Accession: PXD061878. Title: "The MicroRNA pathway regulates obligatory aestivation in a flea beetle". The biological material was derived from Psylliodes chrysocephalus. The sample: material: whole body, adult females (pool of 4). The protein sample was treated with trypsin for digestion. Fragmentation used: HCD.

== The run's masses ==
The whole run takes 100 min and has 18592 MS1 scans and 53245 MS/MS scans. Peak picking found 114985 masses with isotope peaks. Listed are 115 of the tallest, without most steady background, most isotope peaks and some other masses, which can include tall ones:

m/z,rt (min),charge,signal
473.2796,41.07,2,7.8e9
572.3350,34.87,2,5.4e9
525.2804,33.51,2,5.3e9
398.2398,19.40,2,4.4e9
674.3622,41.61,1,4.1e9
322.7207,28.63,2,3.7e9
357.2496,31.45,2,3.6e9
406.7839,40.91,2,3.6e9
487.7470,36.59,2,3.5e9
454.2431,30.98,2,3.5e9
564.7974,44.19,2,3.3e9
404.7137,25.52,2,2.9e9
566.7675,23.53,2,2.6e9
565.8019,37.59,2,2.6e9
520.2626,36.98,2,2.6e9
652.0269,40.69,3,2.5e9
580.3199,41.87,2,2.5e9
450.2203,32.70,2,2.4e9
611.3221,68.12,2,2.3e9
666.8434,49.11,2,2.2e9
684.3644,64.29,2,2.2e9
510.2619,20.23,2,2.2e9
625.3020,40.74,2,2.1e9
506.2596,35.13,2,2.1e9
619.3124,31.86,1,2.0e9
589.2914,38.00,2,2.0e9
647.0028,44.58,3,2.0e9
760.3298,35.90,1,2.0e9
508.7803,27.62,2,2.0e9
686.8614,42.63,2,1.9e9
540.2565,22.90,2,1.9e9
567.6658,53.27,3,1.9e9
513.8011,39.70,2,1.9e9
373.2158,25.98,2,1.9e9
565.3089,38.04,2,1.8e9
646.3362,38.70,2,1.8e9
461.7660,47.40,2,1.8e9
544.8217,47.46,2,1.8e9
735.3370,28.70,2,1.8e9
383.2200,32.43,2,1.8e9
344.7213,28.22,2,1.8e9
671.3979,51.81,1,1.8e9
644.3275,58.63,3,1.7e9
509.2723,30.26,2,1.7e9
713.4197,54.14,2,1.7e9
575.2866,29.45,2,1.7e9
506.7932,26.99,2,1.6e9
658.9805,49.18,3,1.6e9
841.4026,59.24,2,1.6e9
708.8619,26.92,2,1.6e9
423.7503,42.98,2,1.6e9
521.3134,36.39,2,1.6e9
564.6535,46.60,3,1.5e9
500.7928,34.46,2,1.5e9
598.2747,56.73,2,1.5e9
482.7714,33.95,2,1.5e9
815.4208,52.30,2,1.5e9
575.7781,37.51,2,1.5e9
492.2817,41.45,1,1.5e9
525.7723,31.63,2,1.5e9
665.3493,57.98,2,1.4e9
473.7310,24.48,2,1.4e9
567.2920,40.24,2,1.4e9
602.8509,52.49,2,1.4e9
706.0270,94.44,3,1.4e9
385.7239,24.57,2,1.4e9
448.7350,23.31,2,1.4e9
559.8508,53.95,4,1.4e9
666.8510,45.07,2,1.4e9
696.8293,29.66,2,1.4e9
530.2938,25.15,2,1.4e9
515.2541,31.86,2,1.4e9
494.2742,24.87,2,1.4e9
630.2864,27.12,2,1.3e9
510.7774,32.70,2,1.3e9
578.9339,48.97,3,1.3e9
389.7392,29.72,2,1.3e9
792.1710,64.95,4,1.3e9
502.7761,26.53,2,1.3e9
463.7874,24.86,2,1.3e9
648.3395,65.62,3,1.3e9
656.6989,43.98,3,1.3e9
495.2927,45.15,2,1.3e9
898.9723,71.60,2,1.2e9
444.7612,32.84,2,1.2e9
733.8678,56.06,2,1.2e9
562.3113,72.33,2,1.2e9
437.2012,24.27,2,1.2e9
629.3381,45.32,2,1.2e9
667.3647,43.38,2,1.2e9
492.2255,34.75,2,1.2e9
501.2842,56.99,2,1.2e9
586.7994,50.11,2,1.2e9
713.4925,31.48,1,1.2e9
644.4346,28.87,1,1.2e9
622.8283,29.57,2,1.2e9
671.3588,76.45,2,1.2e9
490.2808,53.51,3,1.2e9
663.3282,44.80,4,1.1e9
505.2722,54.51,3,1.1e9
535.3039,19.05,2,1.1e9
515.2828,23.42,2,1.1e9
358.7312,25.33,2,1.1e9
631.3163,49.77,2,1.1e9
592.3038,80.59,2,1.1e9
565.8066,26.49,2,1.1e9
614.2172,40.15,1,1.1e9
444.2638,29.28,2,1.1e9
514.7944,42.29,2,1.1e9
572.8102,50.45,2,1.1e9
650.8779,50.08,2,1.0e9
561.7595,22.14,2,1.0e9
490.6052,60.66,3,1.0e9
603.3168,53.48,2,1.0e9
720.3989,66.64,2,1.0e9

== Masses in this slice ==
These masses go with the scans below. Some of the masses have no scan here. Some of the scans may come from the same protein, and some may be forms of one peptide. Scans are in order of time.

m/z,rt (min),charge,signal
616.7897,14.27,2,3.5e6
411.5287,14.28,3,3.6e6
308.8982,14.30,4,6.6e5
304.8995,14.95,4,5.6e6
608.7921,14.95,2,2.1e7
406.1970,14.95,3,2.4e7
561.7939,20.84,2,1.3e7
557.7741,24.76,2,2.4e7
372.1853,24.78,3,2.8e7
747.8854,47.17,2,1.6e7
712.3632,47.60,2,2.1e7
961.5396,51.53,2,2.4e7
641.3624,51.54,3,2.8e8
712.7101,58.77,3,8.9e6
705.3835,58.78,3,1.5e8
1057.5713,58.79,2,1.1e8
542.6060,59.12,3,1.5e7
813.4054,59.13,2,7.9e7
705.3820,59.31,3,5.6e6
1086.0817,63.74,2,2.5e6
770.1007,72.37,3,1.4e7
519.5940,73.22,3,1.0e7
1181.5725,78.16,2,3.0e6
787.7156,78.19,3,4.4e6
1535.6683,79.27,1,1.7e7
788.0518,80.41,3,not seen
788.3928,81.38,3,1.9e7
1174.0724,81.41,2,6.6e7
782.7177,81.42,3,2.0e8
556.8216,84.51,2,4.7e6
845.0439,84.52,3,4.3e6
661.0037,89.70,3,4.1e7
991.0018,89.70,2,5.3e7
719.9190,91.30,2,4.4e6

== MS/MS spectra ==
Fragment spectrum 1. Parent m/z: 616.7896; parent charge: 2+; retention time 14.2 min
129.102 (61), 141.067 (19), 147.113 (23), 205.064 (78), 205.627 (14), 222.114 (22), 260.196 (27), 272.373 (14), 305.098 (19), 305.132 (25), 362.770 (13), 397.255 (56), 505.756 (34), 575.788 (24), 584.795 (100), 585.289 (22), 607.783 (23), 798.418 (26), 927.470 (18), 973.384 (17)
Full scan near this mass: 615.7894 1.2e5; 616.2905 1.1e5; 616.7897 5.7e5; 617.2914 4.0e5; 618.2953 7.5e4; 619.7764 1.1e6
Putative peptide: M(+15.99)GTETYHHLK
ID confidence: 99%
Ion assignments: 147.113 = y1 | 260.196 = y2 | 397.255 = y3 | 798.418 = y6 | 927.470 = y7 | 205.064 = b2 | 973.384 = b8 | 129.102 = y1-H2O | 505.756 = y8-H2O(2+) | 141.067 = b2-CH4SO | 607.783 = prec-H2O(2+)

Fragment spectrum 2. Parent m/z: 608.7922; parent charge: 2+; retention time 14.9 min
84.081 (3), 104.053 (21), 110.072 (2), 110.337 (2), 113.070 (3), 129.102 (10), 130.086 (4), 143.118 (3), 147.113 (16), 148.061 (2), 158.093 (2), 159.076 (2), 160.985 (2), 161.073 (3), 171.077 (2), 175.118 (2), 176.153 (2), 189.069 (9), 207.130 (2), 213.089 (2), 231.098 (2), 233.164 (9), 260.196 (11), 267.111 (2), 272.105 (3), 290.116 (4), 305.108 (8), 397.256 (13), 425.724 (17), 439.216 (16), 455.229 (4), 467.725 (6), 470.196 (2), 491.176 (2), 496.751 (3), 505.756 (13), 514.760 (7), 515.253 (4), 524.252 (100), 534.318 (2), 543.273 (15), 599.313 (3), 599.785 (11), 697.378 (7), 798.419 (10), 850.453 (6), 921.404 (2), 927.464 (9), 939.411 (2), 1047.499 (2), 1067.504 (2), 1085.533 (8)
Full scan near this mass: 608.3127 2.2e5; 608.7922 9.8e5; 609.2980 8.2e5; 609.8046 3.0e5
Compared with scan 1, this peptide measures about 15.99 Da lighter. Shared peaks include that scan's y1, y2, y3, y6 and y7. Moved by the same mass: scan 1's b2 to 189.069.
Putative peptide: MGTETYHHLK
ID confidence: 99%
Ion assignments: 147.113 = y1 | 260.196 = y2 | 397.256 = y3 | 534.318 = y4 | 697.378 = y5 | 798.419 = y6 | 927.464 = y7 | 514.760 = y8(2+) | 1085.533 = y9 | 543.273 = y9(2+) | 189.069 = b2 | 290.116 = b3 | 129.102 = y1-H2O | 130.086 = y1-NH3 | 455.229 = y7-H2O(2+) | 505.756 = y8-H2O(2+) | 272.105 = b3-H2O | 470.196 = b8-H2O(2+) | 161.073 = a2 | 599.785 = prec-H2O(2+) | 159.076 = int GT | 213.089 = int TE-H2O | 231.098 = int TE | 84.081 = immonium K-NH3 | 104.053 = immonium M | 110.072 = immonium H

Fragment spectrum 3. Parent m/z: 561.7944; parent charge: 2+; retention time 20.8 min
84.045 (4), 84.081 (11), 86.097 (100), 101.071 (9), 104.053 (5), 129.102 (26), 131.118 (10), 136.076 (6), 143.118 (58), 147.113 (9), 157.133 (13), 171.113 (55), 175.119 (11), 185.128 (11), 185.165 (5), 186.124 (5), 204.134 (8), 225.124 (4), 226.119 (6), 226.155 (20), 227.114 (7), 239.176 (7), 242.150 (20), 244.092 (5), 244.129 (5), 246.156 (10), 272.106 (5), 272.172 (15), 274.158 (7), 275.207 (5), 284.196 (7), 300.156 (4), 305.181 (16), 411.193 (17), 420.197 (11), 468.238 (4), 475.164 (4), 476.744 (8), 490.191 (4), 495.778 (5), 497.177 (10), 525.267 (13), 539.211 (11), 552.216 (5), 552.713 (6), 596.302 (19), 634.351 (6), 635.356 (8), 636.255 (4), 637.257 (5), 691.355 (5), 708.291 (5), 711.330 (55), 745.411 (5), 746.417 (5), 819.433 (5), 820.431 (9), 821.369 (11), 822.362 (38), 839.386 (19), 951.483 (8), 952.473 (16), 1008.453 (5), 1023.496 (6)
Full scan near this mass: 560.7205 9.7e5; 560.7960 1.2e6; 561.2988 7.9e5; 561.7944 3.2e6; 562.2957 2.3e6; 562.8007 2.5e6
Putative peptide: VAIQN(+0.98)AGYTGK
ID confidence: 99%
Ion assignments: 147.113 = y1 | 204.134 = y2 | 305.181 = y3 | 525.267 = y5 | 596.302 = y6 | 711.330 = y7 | 839.386 = y8 | 420.197 = y8(2+) | 952.473 = y9 | 476.744 = y9(2+) | 171.113 = b2 | 284.196 = b3 | 129.102 = y1-H2O | 186.124 = y2-H2O | 821.369 = y8-H2O | 822.362 = y8-NH3 | 411.193 = y8-H2O(2+) | 143.118 = a2 | 157.133 = int AI-CO | 185.128 = int AI | 242.150 = int IQ | 244.092 = int QN(+0.98) | 84.045 = immonium Q-NH3 | 84.081 = immonium K-NH3 | 86.097 = immonium L/I | 101.071 = immonium Q | 136.076 = immonium Y

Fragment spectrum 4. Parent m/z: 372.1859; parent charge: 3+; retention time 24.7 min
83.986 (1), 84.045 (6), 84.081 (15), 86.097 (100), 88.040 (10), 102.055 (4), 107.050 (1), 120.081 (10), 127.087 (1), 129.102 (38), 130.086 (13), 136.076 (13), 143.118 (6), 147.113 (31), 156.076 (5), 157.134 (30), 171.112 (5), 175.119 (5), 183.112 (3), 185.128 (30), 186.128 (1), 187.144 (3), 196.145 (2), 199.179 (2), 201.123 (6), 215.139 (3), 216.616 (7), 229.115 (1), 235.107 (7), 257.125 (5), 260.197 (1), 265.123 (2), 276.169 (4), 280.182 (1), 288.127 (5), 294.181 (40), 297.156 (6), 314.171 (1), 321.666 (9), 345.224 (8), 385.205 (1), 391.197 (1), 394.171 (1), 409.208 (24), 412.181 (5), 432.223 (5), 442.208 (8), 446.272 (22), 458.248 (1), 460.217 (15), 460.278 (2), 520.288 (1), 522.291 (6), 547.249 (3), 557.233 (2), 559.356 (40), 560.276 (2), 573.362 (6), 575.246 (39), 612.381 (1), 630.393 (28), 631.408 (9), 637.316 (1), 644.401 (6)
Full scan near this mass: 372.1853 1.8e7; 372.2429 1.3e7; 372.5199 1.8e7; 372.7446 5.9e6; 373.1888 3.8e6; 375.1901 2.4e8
Putative peptide: EGKYDLDFK
ID confidence: 99%
Ion assignments: 147.113 = y1 | 294.181 = y2 | 409.208 = y3 | 522.291 = y4 | 637.316 = y5 | 129.102 = y1-H2O | 130.086 = y1-NH3 | 276.169 = y2-H2O | 391.197 = y3-H2O | 297.156 = b3-H2O | 460.217 = b4-H2O | 575.246 = b5-H2O | 288.127 = b5-H2O(2+) | 102.055 = a1 | 84.045 = immonium E-H2O | 84.081 = immonium K-NH3 | 86.097 = immonium L/I | 88.040 = immonium D | 120.081 = immonium F | 136.076 = immonium Y
Likely interfering peptide: IALTVAR (2+), giving 175.119 = y1 | 185.128 = b2 | 345.224 = y3 | 446.272 = y4 | 559.356 = y5 | 630.393 = y6

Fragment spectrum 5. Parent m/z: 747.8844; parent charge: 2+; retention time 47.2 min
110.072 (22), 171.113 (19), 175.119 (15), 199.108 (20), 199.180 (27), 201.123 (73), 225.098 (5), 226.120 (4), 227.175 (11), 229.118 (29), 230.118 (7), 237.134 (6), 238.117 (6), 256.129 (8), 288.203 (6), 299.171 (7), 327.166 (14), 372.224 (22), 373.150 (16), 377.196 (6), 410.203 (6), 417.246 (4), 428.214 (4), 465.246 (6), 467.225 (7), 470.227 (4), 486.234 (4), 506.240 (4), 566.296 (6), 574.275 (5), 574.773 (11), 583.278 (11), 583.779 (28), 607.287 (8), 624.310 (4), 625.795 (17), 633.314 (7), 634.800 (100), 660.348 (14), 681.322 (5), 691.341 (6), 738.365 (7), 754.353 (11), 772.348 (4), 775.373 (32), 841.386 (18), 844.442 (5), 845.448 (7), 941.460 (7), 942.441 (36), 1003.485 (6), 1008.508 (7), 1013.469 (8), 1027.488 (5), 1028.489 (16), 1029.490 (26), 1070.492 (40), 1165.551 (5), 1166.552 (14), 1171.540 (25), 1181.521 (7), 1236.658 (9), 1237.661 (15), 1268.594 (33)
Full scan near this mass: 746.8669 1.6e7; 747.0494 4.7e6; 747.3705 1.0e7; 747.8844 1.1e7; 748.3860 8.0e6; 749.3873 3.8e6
Putative peptide: ILPTGATSFTEAMR
ID confidence: 99%
Ion assignments: 175.119 = y1 | 377.196 = y3 | 506.240 = y4 | 607.287 = y5 | 754.353 = y6 | 841.386 = y7 | 942.441 = y8 | 1013.469 = y9 | 1070.492 = y10 | 1171.540 = y11 | 1268.594 = y12 | 634.800 = y12(2+) | 691.341 = y13(2+) | 227.175 = b2 | 625.795 = y12-H2O(2+) | 199.180 = a2 | 238.117 = int PTG-H2O | 256.129 = int PTG | 327.166 = int PTGA | 428.214 = int PTGAT

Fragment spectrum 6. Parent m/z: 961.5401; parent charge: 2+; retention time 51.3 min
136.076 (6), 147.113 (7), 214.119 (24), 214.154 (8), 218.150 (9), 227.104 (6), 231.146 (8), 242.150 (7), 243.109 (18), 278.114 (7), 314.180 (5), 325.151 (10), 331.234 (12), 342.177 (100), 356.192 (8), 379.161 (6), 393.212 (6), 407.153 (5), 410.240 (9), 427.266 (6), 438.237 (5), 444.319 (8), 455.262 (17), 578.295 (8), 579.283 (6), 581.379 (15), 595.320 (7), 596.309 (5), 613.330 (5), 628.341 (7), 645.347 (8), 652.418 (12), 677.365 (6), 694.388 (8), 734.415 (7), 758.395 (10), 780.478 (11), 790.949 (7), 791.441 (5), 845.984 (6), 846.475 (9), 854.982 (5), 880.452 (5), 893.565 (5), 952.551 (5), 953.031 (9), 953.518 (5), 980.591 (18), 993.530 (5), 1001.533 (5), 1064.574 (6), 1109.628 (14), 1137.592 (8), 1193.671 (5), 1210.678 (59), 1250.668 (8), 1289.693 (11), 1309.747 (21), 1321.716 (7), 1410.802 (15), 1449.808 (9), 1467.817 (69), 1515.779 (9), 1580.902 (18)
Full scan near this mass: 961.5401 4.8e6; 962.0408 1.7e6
Putative peptide: VNQIGTVTESIQAHLLAK
ID confidence: 99%
Ion assignments: 147.113 = y1 | 218.150 = y2 | 331.234 = y3 | 444.319 = y4 | 581.379 = y5 | 652.418 = y6 | 780.478 = y7 | 893.565 = y8 | 980.591 = y9 | 1109.628 = y10 | 1210.678 = y11 | 1309.747 = y12 | 1410.802 = y13 | 1467.817 = y14 | 734.415 = y14(2+) | 1580.902 = y15 | 790.949 = y15(2+) | 854.982 = y16(2+) | 214.119 = b2 | 342.177 = b3 | 455.262 = b4 | 613.330 = b6 | 1449.808 = y14-H2O | 845.984 = y16-H2O(2+) | 846.475 = y16-NH3(2+) | 325.151 = b3-NH3 | 438.237 = b4-NH3 | 595.320 = b6-H2O | 596.309 = b6-NH3 | 694.388 = b7-H2O | 314.180 = a3 | 427.266 = a4 | 953.031 = prec-NH3(2+) | 214.154 = int QI-CO | 242.150 = int QI | 243.109 = int NQ | 356.192 = int NQI

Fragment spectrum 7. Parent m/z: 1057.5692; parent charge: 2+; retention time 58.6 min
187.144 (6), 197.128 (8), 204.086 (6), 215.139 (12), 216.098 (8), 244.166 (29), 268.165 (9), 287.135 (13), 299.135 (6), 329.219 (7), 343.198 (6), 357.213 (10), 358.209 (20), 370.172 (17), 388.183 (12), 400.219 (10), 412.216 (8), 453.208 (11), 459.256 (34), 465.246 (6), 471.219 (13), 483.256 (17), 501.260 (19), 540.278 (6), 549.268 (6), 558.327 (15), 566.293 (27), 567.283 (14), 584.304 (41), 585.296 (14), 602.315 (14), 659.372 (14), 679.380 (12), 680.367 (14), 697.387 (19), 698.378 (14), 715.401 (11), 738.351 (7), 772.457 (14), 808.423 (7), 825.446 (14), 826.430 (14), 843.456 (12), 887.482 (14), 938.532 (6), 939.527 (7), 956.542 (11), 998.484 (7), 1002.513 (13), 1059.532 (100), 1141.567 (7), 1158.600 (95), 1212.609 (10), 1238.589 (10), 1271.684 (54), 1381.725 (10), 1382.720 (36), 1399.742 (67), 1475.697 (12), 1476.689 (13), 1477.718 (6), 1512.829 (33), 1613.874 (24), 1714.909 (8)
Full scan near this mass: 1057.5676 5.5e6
Putative peptide: ITANTTIQIVGDDLTVTNPK
ID confidence: 99%
Ion assignments: 244.166 = y2 | 358.209 = y3 | 459.256 = y4 | 558.327 = y5 | 659.372 = y6 | 772.457 = y7 | 887.482 = y8 | 1002.513 = y9 | 1059.532 = y10 | 1158.600 = y11 | 1271.684 = y12 | 1399.742 = y13 | 1512.829 = y14 | 1613.874 = y15 | 1714.909 = y16 | 215.139 = b2 | 400.219 = b4 | 602.315 = b6 | 715.401 = b7 | 843.456 = b8 | 956.542 = b9 | 1141.567 = y11-NH3 | 1381.725 = y13-H2O | 1382.720 = y13-NH3 | 197.128 = b2-H2O | 268.165 = b3-H2O | 483.256 = b5-H2O | 584.304 = b6-H2O | 697.387 = b7-H2O | 698.378 = b7-NH3 | 825.446 = b8-H2O | 826.430 = b8-NH3 | 938.532 = b9-H2O | 187.144 = a2 | 216.098 = int NT | 287.135 = int TAN | 343.198 = int TIQ | 388.183 = int TANT | 412.216 = int VTNP | 939.527 = b9-H2O 13C

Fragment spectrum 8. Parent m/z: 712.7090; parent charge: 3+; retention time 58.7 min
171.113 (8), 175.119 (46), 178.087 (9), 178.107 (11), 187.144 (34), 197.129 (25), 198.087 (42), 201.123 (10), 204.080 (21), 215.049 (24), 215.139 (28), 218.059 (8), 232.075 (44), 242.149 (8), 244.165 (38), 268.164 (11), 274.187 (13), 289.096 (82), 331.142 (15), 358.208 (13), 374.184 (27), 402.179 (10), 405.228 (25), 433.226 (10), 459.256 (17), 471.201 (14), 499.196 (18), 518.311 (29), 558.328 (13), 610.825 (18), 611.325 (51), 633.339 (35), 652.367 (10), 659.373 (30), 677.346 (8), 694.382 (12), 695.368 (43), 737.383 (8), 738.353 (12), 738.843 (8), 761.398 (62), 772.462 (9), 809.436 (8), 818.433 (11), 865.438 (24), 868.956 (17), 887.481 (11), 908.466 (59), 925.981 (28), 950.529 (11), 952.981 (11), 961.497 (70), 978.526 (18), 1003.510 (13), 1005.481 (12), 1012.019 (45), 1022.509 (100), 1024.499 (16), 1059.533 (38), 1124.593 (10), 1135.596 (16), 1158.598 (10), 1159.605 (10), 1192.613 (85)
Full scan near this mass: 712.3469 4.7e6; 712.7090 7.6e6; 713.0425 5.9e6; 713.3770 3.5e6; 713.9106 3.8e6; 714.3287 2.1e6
Putative peptide: none found

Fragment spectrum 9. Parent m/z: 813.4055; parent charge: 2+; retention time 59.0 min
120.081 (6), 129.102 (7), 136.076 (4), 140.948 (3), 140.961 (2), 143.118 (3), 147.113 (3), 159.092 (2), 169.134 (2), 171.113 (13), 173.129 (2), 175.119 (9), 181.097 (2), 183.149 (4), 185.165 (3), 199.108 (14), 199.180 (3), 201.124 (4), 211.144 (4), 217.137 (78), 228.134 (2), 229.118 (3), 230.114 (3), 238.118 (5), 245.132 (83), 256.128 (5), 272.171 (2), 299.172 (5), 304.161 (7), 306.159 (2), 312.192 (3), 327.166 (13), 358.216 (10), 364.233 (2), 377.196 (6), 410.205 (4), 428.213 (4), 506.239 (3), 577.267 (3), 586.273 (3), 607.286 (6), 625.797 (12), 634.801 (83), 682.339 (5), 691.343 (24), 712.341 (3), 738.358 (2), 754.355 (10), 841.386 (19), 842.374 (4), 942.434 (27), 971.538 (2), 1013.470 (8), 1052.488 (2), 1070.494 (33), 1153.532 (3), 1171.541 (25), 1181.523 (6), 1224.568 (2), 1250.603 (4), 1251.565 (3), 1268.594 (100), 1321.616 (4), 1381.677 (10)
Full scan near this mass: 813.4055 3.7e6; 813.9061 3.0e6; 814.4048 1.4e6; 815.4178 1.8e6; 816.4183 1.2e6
Compared with scan 5, the neutral mass is about 131.04 Da heavier. Shared peaks include scan 5's y7, y8, y9, y10, y11, y12, y12(2+) and y13(2+). Shifted by that mass: scan 5's b2 to 358.216 (b3 here).
Putative peptide: MILPTGATSFTEAMR
ID confidence: 99%
Ion assignments: 175.119 = y1 | 306.159 = y2 | 377.196 = y3 | 506.239 = y4 | 607.286 = y5 | 754.355 = y6 | 841.386 = y7 | 942.434 = y8 | 1013.470 = y9 | 1070.494 = y10 | 1171.541 = y11 | 586.273 = y11(2+) | 1268.594 = y12 | 634.801 = y12(2+) | 1381.677 = y13 | 691.343 = y13(2+) | 245.132 = b2 | 358.216 = b3 | 1052.488 = y10-H2O | 1153.532 = y11-H2O | 577.267 = y11-H2O(2+) | 1251.565 = y12-NH3 | 625.797 = y12-H2O(2+) | 682.339 = y13-H2O(2+) | 217.137 = a2 | 171.113 = int PT-CO | 181.097 = int PT-H2O | 183.149 = int LP-CO | 199.108 = int PT | 211.144 = int LP | 230.114 = int TGA | 238.118 = int PTG-H2O | 256.128 = int PTG | 312.192 = int LPT | 327.166 = int PTGA | 428.213 = int PTGAT | 120.081 = immonium F

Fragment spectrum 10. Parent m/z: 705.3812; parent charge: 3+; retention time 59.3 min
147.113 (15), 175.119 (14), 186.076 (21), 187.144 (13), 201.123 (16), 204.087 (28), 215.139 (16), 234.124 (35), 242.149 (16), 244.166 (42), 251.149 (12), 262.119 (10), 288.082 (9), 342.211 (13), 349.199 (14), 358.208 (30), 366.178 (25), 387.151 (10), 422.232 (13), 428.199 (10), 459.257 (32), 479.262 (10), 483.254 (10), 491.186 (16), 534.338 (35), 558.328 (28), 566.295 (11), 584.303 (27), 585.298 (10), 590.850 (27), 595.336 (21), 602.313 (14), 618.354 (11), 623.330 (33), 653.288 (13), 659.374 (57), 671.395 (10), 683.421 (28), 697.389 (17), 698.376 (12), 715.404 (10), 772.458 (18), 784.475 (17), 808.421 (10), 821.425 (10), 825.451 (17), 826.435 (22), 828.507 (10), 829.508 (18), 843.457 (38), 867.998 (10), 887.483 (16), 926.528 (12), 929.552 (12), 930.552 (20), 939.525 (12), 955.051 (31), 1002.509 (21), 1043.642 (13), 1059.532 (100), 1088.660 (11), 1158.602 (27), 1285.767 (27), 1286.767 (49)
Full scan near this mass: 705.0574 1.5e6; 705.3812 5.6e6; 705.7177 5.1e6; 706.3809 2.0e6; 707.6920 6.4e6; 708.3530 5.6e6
The same neutral mass as scan 7, at another charge. Shared peaks include scan 7's y4, y5, y6, y7, y8, y9, y10 and y11.
Putative peptide: ITANTTIQIVGDDLTVTNPK
ID confidence: 99%
Ion assignments: 147.113 = y1 | 244.166 = y2 | 358.208 = y3 | 459.257 = y4 | 558.328 = y5 | 659.374 = y6 | 772.458 = y7 | 887.483 = y8 | 1002.509 = y9 | 1059.532 = y10 | 1158.602 = y11 | 215.139 = b2 | 602.313 = b6 | 715.404 = b7 | 843.457 = b8 | 483.254 = b5-H2O | 584.303 = b6-H2O | 697.389 = b7-H2O | 698.376 = b7-NH3 | 825.451 = b8-H2O | 826.435 = b8-NH3 | 939.525 = b9-NH3 | 187.144 = a2 | 201.123 = int TV | 242.149 = int IQ | 288.082 = int GDD | 387.151 = int VGDD

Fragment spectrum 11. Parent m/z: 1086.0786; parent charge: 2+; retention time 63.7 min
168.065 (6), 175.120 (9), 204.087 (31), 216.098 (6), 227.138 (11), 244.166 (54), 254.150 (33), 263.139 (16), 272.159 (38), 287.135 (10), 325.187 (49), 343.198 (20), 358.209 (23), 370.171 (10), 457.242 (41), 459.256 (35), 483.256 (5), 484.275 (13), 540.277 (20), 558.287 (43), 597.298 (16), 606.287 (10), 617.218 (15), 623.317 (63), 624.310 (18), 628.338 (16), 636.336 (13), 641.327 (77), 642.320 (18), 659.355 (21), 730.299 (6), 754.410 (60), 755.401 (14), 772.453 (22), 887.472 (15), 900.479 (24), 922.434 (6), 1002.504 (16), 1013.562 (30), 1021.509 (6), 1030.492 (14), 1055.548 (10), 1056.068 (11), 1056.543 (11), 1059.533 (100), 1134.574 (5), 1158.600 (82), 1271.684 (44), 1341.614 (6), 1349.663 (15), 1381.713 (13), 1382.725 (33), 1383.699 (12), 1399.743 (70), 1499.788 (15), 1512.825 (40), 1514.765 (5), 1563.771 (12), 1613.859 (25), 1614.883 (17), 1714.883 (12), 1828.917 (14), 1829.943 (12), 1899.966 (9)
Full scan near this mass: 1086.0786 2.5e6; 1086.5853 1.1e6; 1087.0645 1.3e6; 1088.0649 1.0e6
Compared with scan 7, this peptide measures about 57.02 Da heavier. The peaks in common include scan 7's y4, y7, y9, y10, y11, y12, y13 and y14. Moved by the same mass: scan 7's b2 to 272.159, b4 to 457.242, b8 to 900.479, b9 to 1013.562.
Putative peptide: (+57.02)-ITANTTIQIVGDDLTVTNPK
ID confidence: 75%
Ion assignments: 244.166 = y2 | 358.209 = y3 | 459.256 = y4 | 772.453 = y7 | 1002.504 = y9 | 1059.533 = y10 | 1158.600 = y11 | 1271.684 = y12 | 1399.743 = y13 | 1512.825 = y14 | 272.159 = b2 | 343.198 = b3 | 457.242 = b4 | 558.287 = b5 | 900.479 = b8 | 1013.562 = b9 | 227.138 = y2-NH3 | 1382.725 = y13-NH3 | 254.150 = b2-H2O | 325.187 = b3-H2O | 540.277 = b5-H2O | 641.327 = b6-H2O | 754.410 = b7-H2O | 755.401 = b7-NH3 | 216.098 = int NT | 287.135 = int TAN

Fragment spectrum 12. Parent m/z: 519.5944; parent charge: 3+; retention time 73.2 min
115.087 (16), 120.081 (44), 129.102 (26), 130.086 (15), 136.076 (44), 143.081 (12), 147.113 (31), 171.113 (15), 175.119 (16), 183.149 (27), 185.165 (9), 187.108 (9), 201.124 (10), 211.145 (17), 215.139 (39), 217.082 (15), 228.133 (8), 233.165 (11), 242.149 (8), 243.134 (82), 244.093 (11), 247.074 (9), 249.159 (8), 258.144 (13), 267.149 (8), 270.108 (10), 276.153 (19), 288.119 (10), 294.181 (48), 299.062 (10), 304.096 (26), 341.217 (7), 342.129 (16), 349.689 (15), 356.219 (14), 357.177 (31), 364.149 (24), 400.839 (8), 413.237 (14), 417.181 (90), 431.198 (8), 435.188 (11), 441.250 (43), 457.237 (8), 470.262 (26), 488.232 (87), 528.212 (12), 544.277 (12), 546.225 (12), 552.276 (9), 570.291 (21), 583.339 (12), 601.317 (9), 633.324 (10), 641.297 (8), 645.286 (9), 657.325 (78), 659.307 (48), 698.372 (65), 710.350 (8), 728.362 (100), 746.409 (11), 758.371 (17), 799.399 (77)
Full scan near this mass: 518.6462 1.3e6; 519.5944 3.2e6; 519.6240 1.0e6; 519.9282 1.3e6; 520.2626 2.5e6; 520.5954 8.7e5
Putative peptide: IEIGMDVAASEFFK
ID confidence: 99%
Ion assignments: 147.113 = y1 | 294.181 = y2 | 441.250 = y3 | 570.291 = y4 | 657.325 = y5 | 728.362 = y6 | 799.399 = y7 | 243.134 = b2 | 356.219 = b3 | 413.237 = b4 | 544.277 = b5 | 659.307 = b6 | 758.371 = b7 | 129.102 = y1-H2O | 130.086 = y1-NH3 | 552.276 = y4-H2O | 710.350 = y6-H2O | 641.297 = b6-H2O | 215.139 = a2 | 115.087 = int AA-CO | 143.081 = int AA | 171.113 = int IG | 217.082 = int SE | 242.149 = int VAA | 247.074 = int MD | 270.108 = int ASE-H2O | 288.119 = int ASE | 304.096 = int GMD | 364.149 = int SEF | 417.181 = int IGMD | 431.198 = int EIGM | 435.188 = int ASEF | 120.081 = immonium F
Likely interfering peptide: LDQLIYIPLPDEK (3+), giving 276.153 = y2 | 357.177 = b3 | 470.262 = b4 | 488.232 = y4 | 601.317 = y5 | 698.372 = y6 | 746.409 = b6

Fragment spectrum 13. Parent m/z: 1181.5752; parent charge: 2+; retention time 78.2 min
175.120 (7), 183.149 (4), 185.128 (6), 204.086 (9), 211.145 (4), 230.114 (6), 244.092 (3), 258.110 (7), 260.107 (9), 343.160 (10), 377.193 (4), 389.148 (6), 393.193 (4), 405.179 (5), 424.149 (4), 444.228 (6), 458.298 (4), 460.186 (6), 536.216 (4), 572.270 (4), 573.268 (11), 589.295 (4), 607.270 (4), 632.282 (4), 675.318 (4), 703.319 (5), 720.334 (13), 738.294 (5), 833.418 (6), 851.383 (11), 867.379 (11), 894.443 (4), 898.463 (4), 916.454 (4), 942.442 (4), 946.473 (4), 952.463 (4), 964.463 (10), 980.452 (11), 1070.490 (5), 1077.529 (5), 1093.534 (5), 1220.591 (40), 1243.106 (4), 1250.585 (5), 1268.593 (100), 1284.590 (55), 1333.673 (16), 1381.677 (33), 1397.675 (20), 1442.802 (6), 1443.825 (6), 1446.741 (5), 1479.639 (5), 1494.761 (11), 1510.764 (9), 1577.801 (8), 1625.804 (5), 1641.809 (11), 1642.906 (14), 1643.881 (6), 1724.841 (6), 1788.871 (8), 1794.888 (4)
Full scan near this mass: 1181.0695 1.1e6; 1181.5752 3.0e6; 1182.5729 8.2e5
Putative peptide: LAMQEFM(+15.99)ILPTGATSFTEAMR with an M+1 precursor
ID confidence: 99%
Ion assignments: 175.120 = y1 | 377.193 = y3 | 942.442 = y8 | 1070.490 = y10 | 1268.593 = y12 | 1381.677 = y13 | 1494.761 = y14 | 1641.809 = y15 | 1788.871 = y16 | 185.128 = b2 | 444.228 = b4 | 573.268 = b5 | 720.334 = b6 | 867.379 = b7 | 980.452 = b8 | 1093.534 = b9 | 1250.585 = y12-H2O | 1577.801 = y15-CH4SO | 703.319 = b6-NH3 | 916.454 = b8-CH4SO | 952.463 = a8 | 183.149 = int LP-CO | 211.145 = int LP | 230.114 = int TGA | 258.110 = int QE | 260.107 = int MQ | 389.148 = int MQE | 405.179 = int QEF | 460.186 = int AMQE | 536.216 = int MQEF

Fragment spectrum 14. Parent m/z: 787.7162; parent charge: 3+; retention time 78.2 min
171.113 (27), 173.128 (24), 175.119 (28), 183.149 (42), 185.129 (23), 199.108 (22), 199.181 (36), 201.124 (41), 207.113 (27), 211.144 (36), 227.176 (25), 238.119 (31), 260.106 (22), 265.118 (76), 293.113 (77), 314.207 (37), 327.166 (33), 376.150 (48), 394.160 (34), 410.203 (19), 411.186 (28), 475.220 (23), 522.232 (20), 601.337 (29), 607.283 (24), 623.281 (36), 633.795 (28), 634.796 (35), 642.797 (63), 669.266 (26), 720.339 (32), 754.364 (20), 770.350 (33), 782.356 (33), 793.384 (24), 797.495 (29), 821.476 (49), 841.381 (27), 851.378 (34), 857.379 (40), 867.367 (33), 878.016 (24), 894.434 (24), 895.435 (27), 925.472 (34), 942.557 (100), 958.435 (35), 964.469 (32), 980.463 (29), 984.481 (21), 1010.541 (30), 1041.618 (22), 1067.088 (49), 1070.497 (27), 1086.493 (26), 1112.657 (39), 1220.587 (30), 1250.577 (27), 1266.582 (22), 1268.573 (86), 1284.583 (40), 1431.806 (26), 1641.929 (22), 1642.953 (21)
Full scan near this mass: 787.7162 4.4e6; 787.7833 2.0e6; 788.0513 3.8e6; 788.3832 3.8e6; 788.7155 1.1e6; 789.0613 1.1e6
Putative peptide: LAMQEFMILPTGATSFTEAM(+15.99)R
ID confidence: 99%
Ion assignments: 175.119 = y1 | 522.232 = y4 | 623.281 = y5 | 770.350 = y6 | 857.379 = y7 | 958.435 = y8 | 1086.493 = y10 | 1284.583 = y12 | 642.797 = y12(2+) | 185.129 = b2 | 720.339 = b6 | 851.378 = b7 | 964.469 = b8 | 793.384 = y7-CH4SO | 894.434 = y8-CH4SO | 1220.587 = y12-CH4SO | 1266.582 = y12-H2O | 633.795 = y12-H2O(2+) | 327.166 = int PTGA | 895.435 = y8-CH4SO 13C

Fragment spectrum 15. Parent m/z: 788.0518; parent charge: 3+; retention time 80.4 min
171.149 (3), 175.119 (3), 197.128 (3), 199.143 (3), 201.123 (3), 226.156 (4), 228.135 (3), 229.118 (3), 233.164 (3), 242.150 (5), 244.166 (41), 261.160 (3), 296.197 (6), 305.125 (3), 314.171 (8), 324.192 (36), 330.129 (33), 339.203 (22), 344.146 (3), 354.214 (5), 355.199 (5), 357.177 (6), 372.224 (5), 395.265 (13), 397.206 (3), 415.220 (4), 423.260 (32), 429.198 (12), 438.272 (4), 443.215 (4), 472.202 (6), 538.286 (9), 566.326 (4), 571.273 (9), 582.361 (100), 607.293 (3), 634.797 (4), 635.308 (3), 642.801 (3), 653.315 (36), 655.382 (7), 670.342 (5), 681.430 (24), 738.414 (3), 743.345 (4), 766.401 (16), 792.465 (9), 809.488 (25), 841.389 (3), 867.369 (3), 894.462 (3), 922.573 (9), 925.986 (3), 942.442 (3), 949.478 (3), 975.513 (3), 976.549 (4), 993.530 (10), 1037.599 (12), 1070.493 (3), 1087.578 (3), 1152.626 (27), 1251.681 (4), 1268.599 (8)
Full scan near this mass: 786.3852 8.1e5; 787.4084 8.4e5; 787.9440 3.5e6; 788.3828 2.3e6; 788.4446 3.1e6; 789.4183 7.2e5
Putative peptide: LAMQEFM(+15.99)ILPTGATSFTEAMR with an M+1 precursor
ID confidence: 20%
Other possibilities: LAM(+15.99)QEFMILPTGATSFTEAMR with an M+1 precursor [15%]
Too few site-determining ions to place the modification firmly.
Ion assignments, assuming the first: 175.119 = y1 | 607.293 = y5 | 841.389 = y7 | 942.442 = y8 | 1070.493 = y10 | 1268.599 = y12 | 634.797 = y12(2+) | 867.369 = b7

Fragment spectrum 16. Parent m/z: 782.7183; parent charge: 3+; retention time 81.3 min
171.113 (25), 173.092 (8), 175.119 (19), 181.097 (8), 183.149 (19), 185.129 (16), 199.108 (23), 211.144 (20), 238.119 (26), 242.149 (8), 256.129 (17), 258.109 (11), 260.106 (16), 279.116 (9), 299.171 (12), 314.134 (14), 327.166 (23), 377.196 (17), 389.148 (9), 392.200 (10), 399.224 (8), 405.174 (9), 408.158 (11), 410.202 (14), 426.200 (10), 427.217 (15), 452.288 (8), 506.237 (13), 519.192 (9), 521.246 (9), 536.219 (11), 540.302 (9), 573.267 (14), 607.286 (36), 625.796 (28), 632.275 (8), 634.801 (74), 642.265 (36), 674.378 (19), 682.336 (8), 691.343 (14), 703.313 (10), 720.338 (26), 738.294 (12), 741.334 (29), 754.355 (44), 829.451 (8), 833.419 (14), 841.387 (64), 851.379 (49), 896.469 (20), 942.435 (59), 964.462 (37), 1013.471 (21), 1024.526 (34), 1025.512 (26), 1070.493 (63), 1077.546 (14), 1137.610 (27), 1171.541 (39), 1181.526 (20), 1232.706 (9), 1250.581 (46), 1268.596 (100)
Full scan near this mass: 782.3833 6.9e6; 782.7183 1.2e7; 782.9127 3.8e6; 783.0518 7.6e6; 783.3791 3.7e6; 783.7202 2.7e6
Putative peptide: LAMQEFMILPTGATSFTEAMR with an M+1 precursor
ID confidence: 99%
Ion assignments: 175.119 = y1 | 377.196 = y3 | 506.237 = y4 | 607.286 = y5 | 754.355 = y6 | 841.387 = y7 | 942.435 = y8 | 1013.471 = y9 | 1070.493 = y10 | 1171.541 = y11 | 1268.596 = y12 | 634.801 = y12(2+) | 691.343 = y13(2+) | 185.129 = b2 | 573.267 = b5 | 720.338 = b6 | 851.379 = b7 | 964.462 = b8 | 1077.546 = b9 | 1250.581 = y12-H2O | 625.796 = y12-H2O(2+) | 682.336 = y13-H2O(2+) | 703.313 = b6-NH3 | 171.113 = int PT-CO | 173.092 = int AT | 181.097 = int PT-H2O | 183.149 = int LP-CO | 199.108 = int PT | 211.144 = int LP | 238.119 = int PTG-H2O | 256.129 = int PTG | 258.109 = int QE | 260.106 = int MQ | 279.116 = int FM | 327.166 = int PTGA | 389.148 = int MQE | 392.200 = int FMI | 405.174 = int QEF | 408.158 = int EFM | 521.246 = int EFMI | 536.219 = int MQEF

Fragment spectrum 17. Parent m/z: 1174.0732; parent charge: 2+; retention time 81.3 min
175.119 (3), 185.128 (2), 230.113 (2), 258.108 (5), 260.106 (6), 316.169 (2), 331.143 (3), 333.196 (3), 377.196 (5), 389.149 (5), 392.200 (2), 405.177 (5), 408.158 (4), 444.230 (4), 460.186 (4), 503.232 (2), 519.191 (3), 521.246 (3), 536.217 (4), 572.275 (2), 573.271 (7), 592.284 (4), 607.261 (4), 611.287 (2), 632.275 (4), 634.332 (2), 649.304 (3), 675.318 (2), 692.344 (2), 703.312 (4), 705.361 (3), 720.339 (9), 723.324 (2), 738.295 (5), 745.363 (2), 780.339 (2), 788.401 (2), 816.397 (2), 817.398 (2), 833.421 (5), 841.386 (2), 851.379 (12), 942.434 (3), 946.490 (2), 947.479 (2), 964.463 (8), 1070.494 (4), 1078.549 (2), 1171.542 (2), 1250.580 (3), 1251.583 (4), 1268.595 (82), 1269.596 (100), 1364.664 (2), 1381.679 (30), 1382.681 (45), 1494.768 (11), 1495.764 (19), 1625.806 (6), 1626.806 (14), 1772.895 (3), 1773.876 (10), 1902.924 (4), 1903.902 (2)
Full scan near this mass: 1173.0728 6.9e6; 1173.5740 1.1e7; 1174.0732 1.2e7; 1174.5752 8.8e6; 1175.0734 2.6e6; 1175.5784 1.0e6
Putative peptide: LAMQEFMILPTGATSFTEAMR with an M+2 precursor
ID confidence: 99%
Ion assignments: 175.119 = y1 | 377.196 = y3 | 841.386 = y7 | 942.434 = y8 | 1070.494 = y10 | 1171.542 = y11 | 1268.595 = y12 | 1381.679 = y13 | 1494.768 = y14 | 1625.806 = y15 | 185.128 = b2 | 316.169 = b3 | 444.230 = b4 | 573.271 = b5 | 720.339 = b6 | 851.379 = b7 | 964.463 = b8 | 1250.580 = y12-H2O | 1364.664 = y13-NH3 | 703.312 = b6-NH3 | 692.344 = a6 | 230.113 = int TGA | 258.108 = int QE | 260.106 = int MQ | 331.143 = int AMQ | 389.149 = int MQE | 392.200 = int FMI | 405.177 = int QEF | 408.158 = int EFM | 460.186 = int AMQE | 521.246 = int EFMI | 536.217 = int MQEF | 1251.583 = y12-H2O 13C | 1269.596 = y12 13C | 1382.681 = y13 13C | 1495.764 = y14 13C | 1626.806 = y15 13C

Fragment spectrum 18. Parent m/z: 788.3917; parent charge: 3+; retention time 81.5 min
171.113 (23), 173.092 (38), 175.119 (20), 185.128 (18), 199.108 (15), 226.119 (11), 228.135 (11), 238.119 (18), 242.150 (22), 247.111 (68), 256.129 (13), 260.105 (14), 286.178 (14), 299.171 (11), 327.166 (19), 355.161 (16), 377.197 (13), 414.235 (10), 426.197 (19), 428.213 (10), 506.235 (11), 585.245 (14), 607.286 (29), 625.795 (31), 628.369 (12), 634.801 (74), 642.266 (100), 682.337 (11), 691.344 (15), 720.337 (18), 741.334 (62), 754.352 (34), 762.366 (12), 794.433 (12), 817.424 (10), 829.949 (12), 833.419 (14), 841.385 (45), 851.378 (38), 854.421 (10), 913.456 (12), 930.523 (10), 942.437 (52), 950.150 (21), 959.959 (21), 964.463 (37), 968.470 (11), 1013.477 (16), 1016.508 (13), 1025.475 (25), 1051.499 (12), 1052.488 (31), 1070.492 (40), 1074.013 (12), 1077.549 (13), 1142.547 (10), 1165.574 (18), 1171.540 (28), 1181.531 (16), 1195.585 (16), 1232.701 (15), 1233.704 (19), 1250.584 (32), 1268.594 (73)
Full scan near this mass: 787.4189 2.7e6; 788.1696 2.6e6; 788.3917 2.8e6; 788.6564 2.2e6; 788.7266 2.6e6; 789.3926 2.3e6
Putative peptide: LAMQEFM(+15.99)ILPTGATSFTEAMR with an M+2 precursor
ID confidence: 85%
Ion assignments: 175.119 = y1 | 377.197 = y3 | 506.235 = y4 | 607.286 = y5 | 754.352 = y6 | 841.385 = y7 | 942.437 = y8 | 1013.477 = y9 | 1070.492 = y10 | 1171.540 = y11 | 1268.594 = y12 | 634.801 = y12(2+) | 691.344 = y13(2+) | 185.128 = b2 | 720.337 = b6 | 1052.488 = y10-H2O | 1250.584 = y12-H2O | 625.795 = y12-H2O(2+) | 682.337 = y13-H2O(2+) | 238.119 = int PTG-H2O | 256.129 = int PTG | 327.166 = int PTGA | 428.213 = int PTGAT

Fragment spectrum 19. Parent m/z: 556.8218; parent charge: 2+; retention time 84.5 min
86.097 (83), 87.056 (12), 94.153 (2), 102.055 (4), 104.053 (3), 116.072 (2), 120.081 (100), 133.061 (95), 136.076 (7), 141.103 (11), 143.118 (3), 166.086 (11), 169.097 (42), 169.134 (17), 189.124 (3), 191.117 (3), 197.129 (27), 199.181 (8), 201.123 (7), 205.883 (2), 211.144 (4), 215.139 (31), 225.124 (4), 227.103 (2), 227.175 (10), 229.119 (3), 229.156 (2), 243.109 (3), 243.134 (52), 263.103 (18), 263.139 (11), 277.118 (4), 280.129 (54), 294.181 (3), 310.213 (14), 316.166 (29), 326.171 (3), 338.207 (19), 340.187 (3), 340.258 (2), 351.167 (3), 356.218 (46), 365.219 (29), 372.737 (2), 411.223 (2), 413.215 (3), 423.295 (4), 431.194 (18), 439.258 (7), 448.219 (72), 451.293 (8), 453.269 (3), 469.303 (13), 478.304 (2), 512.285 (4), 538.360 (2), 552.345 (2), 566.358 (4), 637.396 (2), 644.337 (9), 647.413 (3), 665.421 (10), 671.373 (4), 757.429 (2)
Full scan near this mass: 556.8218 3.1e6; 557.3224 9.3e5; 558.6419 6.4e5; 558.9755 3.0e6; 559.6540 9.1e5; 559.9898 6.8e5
Putative peptide: EIILPVPAFN
ID confidence: 99%
Ion assignments: 133.061 = y1 | 280.129 = y2 | 351.167 = y3 | 448.219 = y4 | 644.337 = y6 | 757.429 = y7 | 243.134 = b2 | 356.218 = b3 | 469.303 = b4 | 566.358 = b5 | 665.421 = b6 | 263.103 = y2-NH3 | 431.194 = y4-NH3 | 225.124 = b2-H2O | 338.207 = b3-H2O | 451.293 = b4-H2O | 647.413 = b6-H2O | 102.055 = a1 | 215.139 = a2 | 538.360 = a5 | 141.103 = int PA-CO | 169.097 = int PA | 169.134 = int PV-CO | 197.129 = int PV | 199.181 = int II-CO | 211.144 = int LP | 227.175 = int II | 294.181 = int PVP | 310.213 = int LPV | 316.166 = int PAF | 340.258 = int IIL | 365.219 = int PVPA | 423.295 = int ILPV | 512.285 = int PVPAF | 86.097 = immonium L/I | 87.056 = immonium N | 120.081 = immonium F

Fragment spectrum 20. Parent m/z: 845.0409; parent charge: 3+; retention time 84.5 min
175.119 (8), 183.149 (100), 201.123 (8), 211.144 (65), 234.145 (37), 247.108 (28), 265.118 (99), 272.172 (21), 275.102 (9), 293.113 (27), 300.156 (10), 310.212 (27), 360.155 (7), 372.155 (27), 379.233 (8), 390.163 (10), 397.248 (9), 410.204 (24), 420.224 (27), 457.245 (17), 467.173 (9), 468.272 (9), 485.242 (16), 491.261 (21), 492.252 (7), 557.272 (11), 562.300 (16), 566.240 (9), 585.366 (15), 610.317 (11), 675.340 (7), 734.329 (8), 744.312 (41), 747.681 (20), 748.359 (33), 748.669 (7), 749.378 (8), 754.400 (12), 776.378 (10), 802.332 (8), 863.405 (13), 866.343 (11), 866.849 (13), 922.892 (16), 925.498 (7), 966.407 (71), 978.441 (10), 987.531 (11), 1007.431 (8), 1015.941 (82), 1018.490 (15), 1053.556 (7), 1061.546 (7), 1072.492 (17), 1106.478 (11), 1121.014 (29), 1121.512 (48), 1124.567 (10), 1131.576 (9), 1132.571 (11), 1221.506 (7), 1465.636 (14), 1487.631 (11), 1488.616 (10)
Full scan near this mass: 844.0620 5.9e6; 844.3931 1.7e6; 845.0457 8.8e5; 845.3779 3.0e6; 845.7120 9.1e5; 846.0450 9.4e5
Putative peptide: EYPIVSIEDPFDQDDWAAWSK and a sodium ion in place of a proton (+21.982 Da), position not fixed by the fragments
ID confidence: 90%
Ion assignments: 234.145 = y2 | 420.224 = y3 | 491.261 = y4 | 562.300 = y5 | 863.405 = y7 | 978.441 = y8 | 1106.478 = y9 | 1487.631 = y12 | 744.312 = y12(2+) | 866.343 = y14(2+) | 922.892 = y15(2+) | 966.407 = y16(2+) | 1015.941 = y17(2+) | 1072.492 = y18(2+) | 1121.014 = y19(2+) | 747.681 = y19(3+) | 293.113 = b2 | 390.163 = b3 | 1007.431 = y17-NH3(2+) | 275.102 = b2-H2O | 372.155 = b3-H2O | 485.242 = b4-H2O | 265.118 = a2 | 183.149 = int PI-CO | 201.123 = int SI | 211.144 = int PI | 310.212 = int PIV | 360.155 = int DPF | 397.248 = int PIVS | 866.849 = y14(2+) 13C | 1121.512 = y19(2+) 13C

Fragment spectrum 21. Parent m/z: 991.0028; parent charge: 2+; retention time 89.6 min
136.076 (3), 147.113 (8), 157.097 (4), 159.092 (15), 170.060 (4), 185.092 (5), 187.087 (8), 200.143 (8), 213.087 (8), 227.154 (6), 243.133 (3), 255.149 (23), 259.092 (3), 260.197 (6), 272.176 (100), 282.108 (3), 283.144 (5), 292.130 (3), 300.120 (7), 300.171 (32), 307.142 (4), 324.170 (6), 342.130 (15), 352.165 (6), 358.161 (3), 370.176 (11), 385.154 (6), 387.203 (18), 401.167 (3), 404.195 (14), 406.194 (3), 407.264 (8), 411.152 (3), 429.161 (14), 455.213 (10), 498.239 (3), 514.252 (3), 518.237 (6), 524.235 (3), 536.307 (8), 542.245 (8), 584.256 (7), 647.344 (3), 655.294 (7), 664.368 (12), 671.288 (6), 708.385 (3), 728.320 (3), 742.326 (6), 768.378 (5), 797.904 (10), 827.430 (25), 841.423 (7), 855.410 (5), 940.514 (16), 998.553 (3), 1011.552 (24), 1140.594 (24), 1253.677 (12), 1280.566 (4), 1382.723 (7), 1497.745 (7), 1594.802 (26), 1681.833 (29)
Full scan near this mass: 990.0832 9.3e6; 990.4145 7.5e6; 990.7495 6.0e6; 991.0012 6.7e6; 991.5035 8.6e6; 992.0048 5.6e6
Putative peptide: WISPDELEALYQEFIK
ID confidence: 99%
Ion assignments: 147.113 = y1 | 260.197 = y2 | 407.264 = y3 | 536.307 = y4 | 664.368 = y5 | 827.430 = y6 | 940.514 = y7 | 1011.552 = y8 | 1140.594 = y9 | 1253.677 = y10 | 1382.723 = y11 | 1497.745 = y12 | 1594.802 = y13 | 797.904 = y13(2+) | 1681.833 = y14 | 300.171 = b2 | 387.203 = b3 | 728.320 = b6 | 647.344 = y5-NH3 | 272.176 = a2 | 157.097 = int SP-CO | 185.092 = int SP | 213.087 = int PD | 243.133 = int EL | 282.108 = int SPD-H2O | 292.130 = int YQ | 300.120 = int SPD | 342.130 = int PDE | 358.161 = int DEL | 429.161 = int SPDE | 455.213 = int PDEL | 584.256 = int PDELE | 655.294 = int PDELEA | 136.076 = immonium Y | 159.092 = immonium W

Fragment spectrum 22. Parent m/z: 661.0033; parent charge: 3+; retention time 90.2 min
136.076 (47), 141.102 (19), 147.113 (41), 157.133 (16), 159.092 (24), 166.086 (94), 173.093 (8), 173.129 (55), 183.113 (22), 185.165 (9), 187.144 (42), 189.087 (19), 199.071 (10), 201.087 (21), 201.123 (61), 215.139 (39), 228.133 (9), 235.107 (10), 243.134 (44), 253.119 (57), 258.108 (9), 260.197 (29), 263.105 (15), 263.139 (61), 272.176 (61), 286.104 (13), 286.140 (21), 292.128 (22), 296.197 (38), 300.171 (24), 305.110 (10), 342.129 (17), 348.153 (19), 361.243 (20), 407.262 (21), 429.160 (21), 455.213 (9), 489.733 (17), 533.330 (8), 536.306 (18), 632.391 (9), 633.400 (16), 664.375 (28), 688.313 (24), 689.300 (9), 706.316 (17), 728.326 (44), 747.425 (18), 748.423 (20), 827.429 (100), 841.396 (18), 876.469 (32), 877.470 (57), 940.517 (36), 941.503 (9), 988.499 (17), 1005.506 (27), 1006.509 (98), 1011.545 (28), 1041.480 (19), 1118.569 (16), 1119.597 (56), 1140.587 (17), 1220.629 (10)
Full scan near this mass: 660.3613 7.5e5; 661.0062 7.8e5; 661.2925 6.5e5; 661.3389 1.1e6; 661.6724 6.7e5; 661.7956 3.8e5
The same neutral mass as scan 21, at another charge. The peaks in common include that scan's y2, y3, y4, y5, y6, y7, y8 and y9.
Putative peptide: WISPDELEALYQEFIK
ID confidence: 99%
Ion assignments: 147.113 = y1 | 260.197 = y2 | 407.262 = y3 | 536.306 = y4 | 664.375 = y5 | 827.429 = y6 | 940.517 = y7 | 1011.545 = y8 | 1140.587 = y9 | 300.171 = b2 | 728.326 = b6 | 841.396 = b7 | 1041.480 = b9 | 272.176 = a2 | 342.129 = int PDE | 429.160 = int SPDE | 455.213 = int PDEL | 136.076 = immonium Y | 159.092 = immonium W
Likely interfering peptide: VTIEEDGTITIK (2+), giving 201.123 = b2 | 361.243 = y3 | 747.425 = y7 | 876.469 = y8 | 1005.506 = y9

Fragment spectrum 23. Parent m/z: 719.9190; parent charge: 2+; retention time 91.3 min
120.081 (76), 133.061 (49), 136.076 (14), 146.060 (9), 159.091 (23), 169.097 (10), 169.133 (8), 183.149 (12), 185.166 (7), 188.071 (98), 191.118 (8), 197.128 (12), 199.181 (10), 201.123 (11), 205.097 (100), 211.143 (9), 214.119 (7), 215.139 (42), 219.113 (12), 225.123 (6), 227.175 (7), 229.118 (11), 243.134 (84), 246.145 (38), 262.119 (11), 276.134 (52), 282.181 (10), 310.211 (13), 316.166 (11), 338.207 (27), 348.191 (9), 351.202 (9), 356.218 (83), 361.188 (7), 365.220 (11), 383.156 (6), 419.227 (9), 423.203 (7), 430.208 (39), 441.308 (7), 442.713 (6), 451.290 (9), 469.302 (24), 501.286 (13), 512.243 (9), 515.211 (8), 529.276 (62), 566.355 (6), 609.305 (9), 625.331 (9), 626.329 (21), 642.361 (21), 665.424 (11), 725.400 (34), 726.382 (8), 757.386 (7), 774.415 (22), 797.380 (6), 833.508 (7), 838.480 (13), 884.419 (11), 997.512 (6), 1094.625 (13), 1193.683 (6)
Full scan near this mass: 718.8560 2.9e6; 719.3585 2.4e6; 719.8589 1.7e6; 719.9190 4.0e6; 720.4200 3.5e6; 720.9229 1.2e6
Compared with scan 19, this peptide measures about 326.19 Da heavier. Recurring here: scan 19's b2, b3, b4, b5, b6 and y1. Shifted by that mass: scan 19's y4 to 774.415 (y7 here).
Putative peptide: EIILPVPAFNVIN
ID confidence: 99%
Ion assignments: 133.061 = y1 | 246.145 = y2 | 774.415 = y7 | 243.134 = b2 | 356.218 = b3 | 469.302 = b4 | 566.355 = b5 | 665.424 = b6 | 833.508 = b8 | 1094.625 = b10 | 1193.683 = b11 | 229.118 = y2-NH3 | 757.386 = y7-NH3 | 225.123 = b2-H2O | 338.207 = b3-H2O | 451.290 = b4-H2O | 215.139 = a2 | 441.308 = a4 | 310.211 = int LPV | 316.166 = int PAF | 361.188 = int FNV | 365.220 = int PVPA | 430.208 = int PAFN | 529.276 = int PAFNV | 626.329 = int PVPAFN | 642.361 = int PAFNVI | 120.081 = immonium F

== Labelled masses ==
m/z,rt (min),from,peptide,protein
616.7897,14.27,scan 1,M(+15.99)GTETYHHLK,Enolase (A0A9P0GK15)
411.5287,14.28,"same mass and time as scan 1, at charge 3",M(+15.99)GTETYHHLK,Enolase (A0A9P0GK15)
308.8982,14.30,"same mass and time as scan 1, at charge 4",M(+15.99)GTETYHHLK,Enolase (A0A9P0GK15)
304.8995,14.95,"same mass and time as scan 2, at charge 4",MGTETYHHLK,Enolase (A0A9P0GK15)
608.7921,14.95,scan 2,MGTETYHHLK,Enolase (A0A9P0GK15)
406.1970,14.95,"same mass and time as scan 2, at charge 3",MGTETYHHLK,Enolase (A0A9P0GK15)
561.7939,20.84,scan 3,VAIQN(+0.98)AGYTGK,Enolase (A0A9P0GK15)
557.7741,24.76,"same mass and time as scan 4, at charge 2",EGKYDLDFK,Enolase (A0A9P0GK15)
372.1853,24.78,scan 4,EGKYDLDFK,Enolase (A0A9P0GK15)
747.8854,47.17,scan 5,ILPTGATSFTEAMR,Enolase (A0A9P0GK15)
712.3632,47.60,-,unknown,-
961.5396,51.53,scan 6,VNQIGTVTESIQAHLLAK,Enolase (A0A9P0GK15)
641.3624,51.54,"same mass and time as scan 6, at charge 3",VNQIGTVTESIQAHLLAK,Enolase (A0A9P0GK15)
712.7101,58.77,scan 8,unknown,-
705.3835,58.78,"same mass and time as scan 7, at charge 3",ITANTTIQIVGDDLTVTNPK,Enolase (A0A9P0GK15)
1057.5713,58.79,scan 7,ITANTTIQIVGDDLTVTNPK,Enolase (A0A9P0GK15)
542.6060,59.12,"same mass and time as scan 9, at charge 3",MILPTGATSFTEAMR,Enolase (A0A9P0GK15)
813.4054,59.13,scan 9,MILPTGATSFTEAMR,Enolase (A0A9P0GK15)
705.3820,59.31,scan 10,ITANTTIQIVGDDLTVTNPK,Enolase (A0A9P0GK15)
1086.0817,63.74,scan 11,(+57.02)-ITANTTIQIVGDDLTVTNPK (uncertain),"Enolase (A0A9P0GK15), if the peptide is right"
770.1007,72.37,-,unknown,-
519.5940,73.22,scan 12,IEIGMDVAASEFFK,Enolase (A0A9P0GK15)
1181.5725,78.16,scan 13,LAMQEFM(+15.99)ILPTGATSFTEAMR with an M+1 precursor,Enolase (A0A9P0GK15)
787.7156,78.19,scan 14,LAMQEFMILPTGATSFTEAM(+15.99)R,Enolase (A0A9P0GK15)
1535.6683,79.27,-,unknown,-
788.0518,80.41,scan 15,LAMQEFM(+15.99)ILPTGATSFTEAMR with an M+1 precursor (only a guess),"Enolase (A0A9P0GK15), if the peptide is right"
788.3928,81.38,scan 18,LAMQEFM(+15.99)ILPTGATSFTEAMR with an M+2 precursor,Enolase (A0A9P0GK15)
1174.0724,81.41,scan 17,LAMQEFMILPTGATSFTEAMR with an M+2 precursor,Enolase (A0A9P0GK15)
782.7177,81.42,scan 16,LAMQEFMILPTGATSFTEAMR with an M+1 precursor,Enolase (A0A9P0GK15)
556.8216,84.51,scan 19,EIILPVPAFN,Enolase (A0A9P0GK15)
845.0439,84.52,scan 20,EYPIVSIEDPFDQDDWAAWSK + a sodium ion in place of a proton (+21.982 Da) (site open),Enolase (A0A9P0GK15)
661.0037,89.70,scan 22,WISPDELEALYQEFIK,Enolase (A0A9P0GK15)
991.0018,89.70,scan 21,WISPDELEALYQEFIK,Enolase (A0A9P0GK15)
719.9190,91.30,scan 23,EIILPVPAFNVIN,Enolase (A0A9P0GK15)

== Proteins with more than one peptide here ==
- Scans 1, 2, 3, 4, 5, 6, 7, 9, 10, 12, 13, 14, 16, 17, 18, 19, 20, 21, 22 and 23: 13 peptides of Enolase (PSYICH_LOCUS12029, A0A9P0GK15). These scans cover residues 208-220, 229-259, 295-328, 337-393 and 411-428 of its 499 residues. Scans 11 and 15 may belong here too.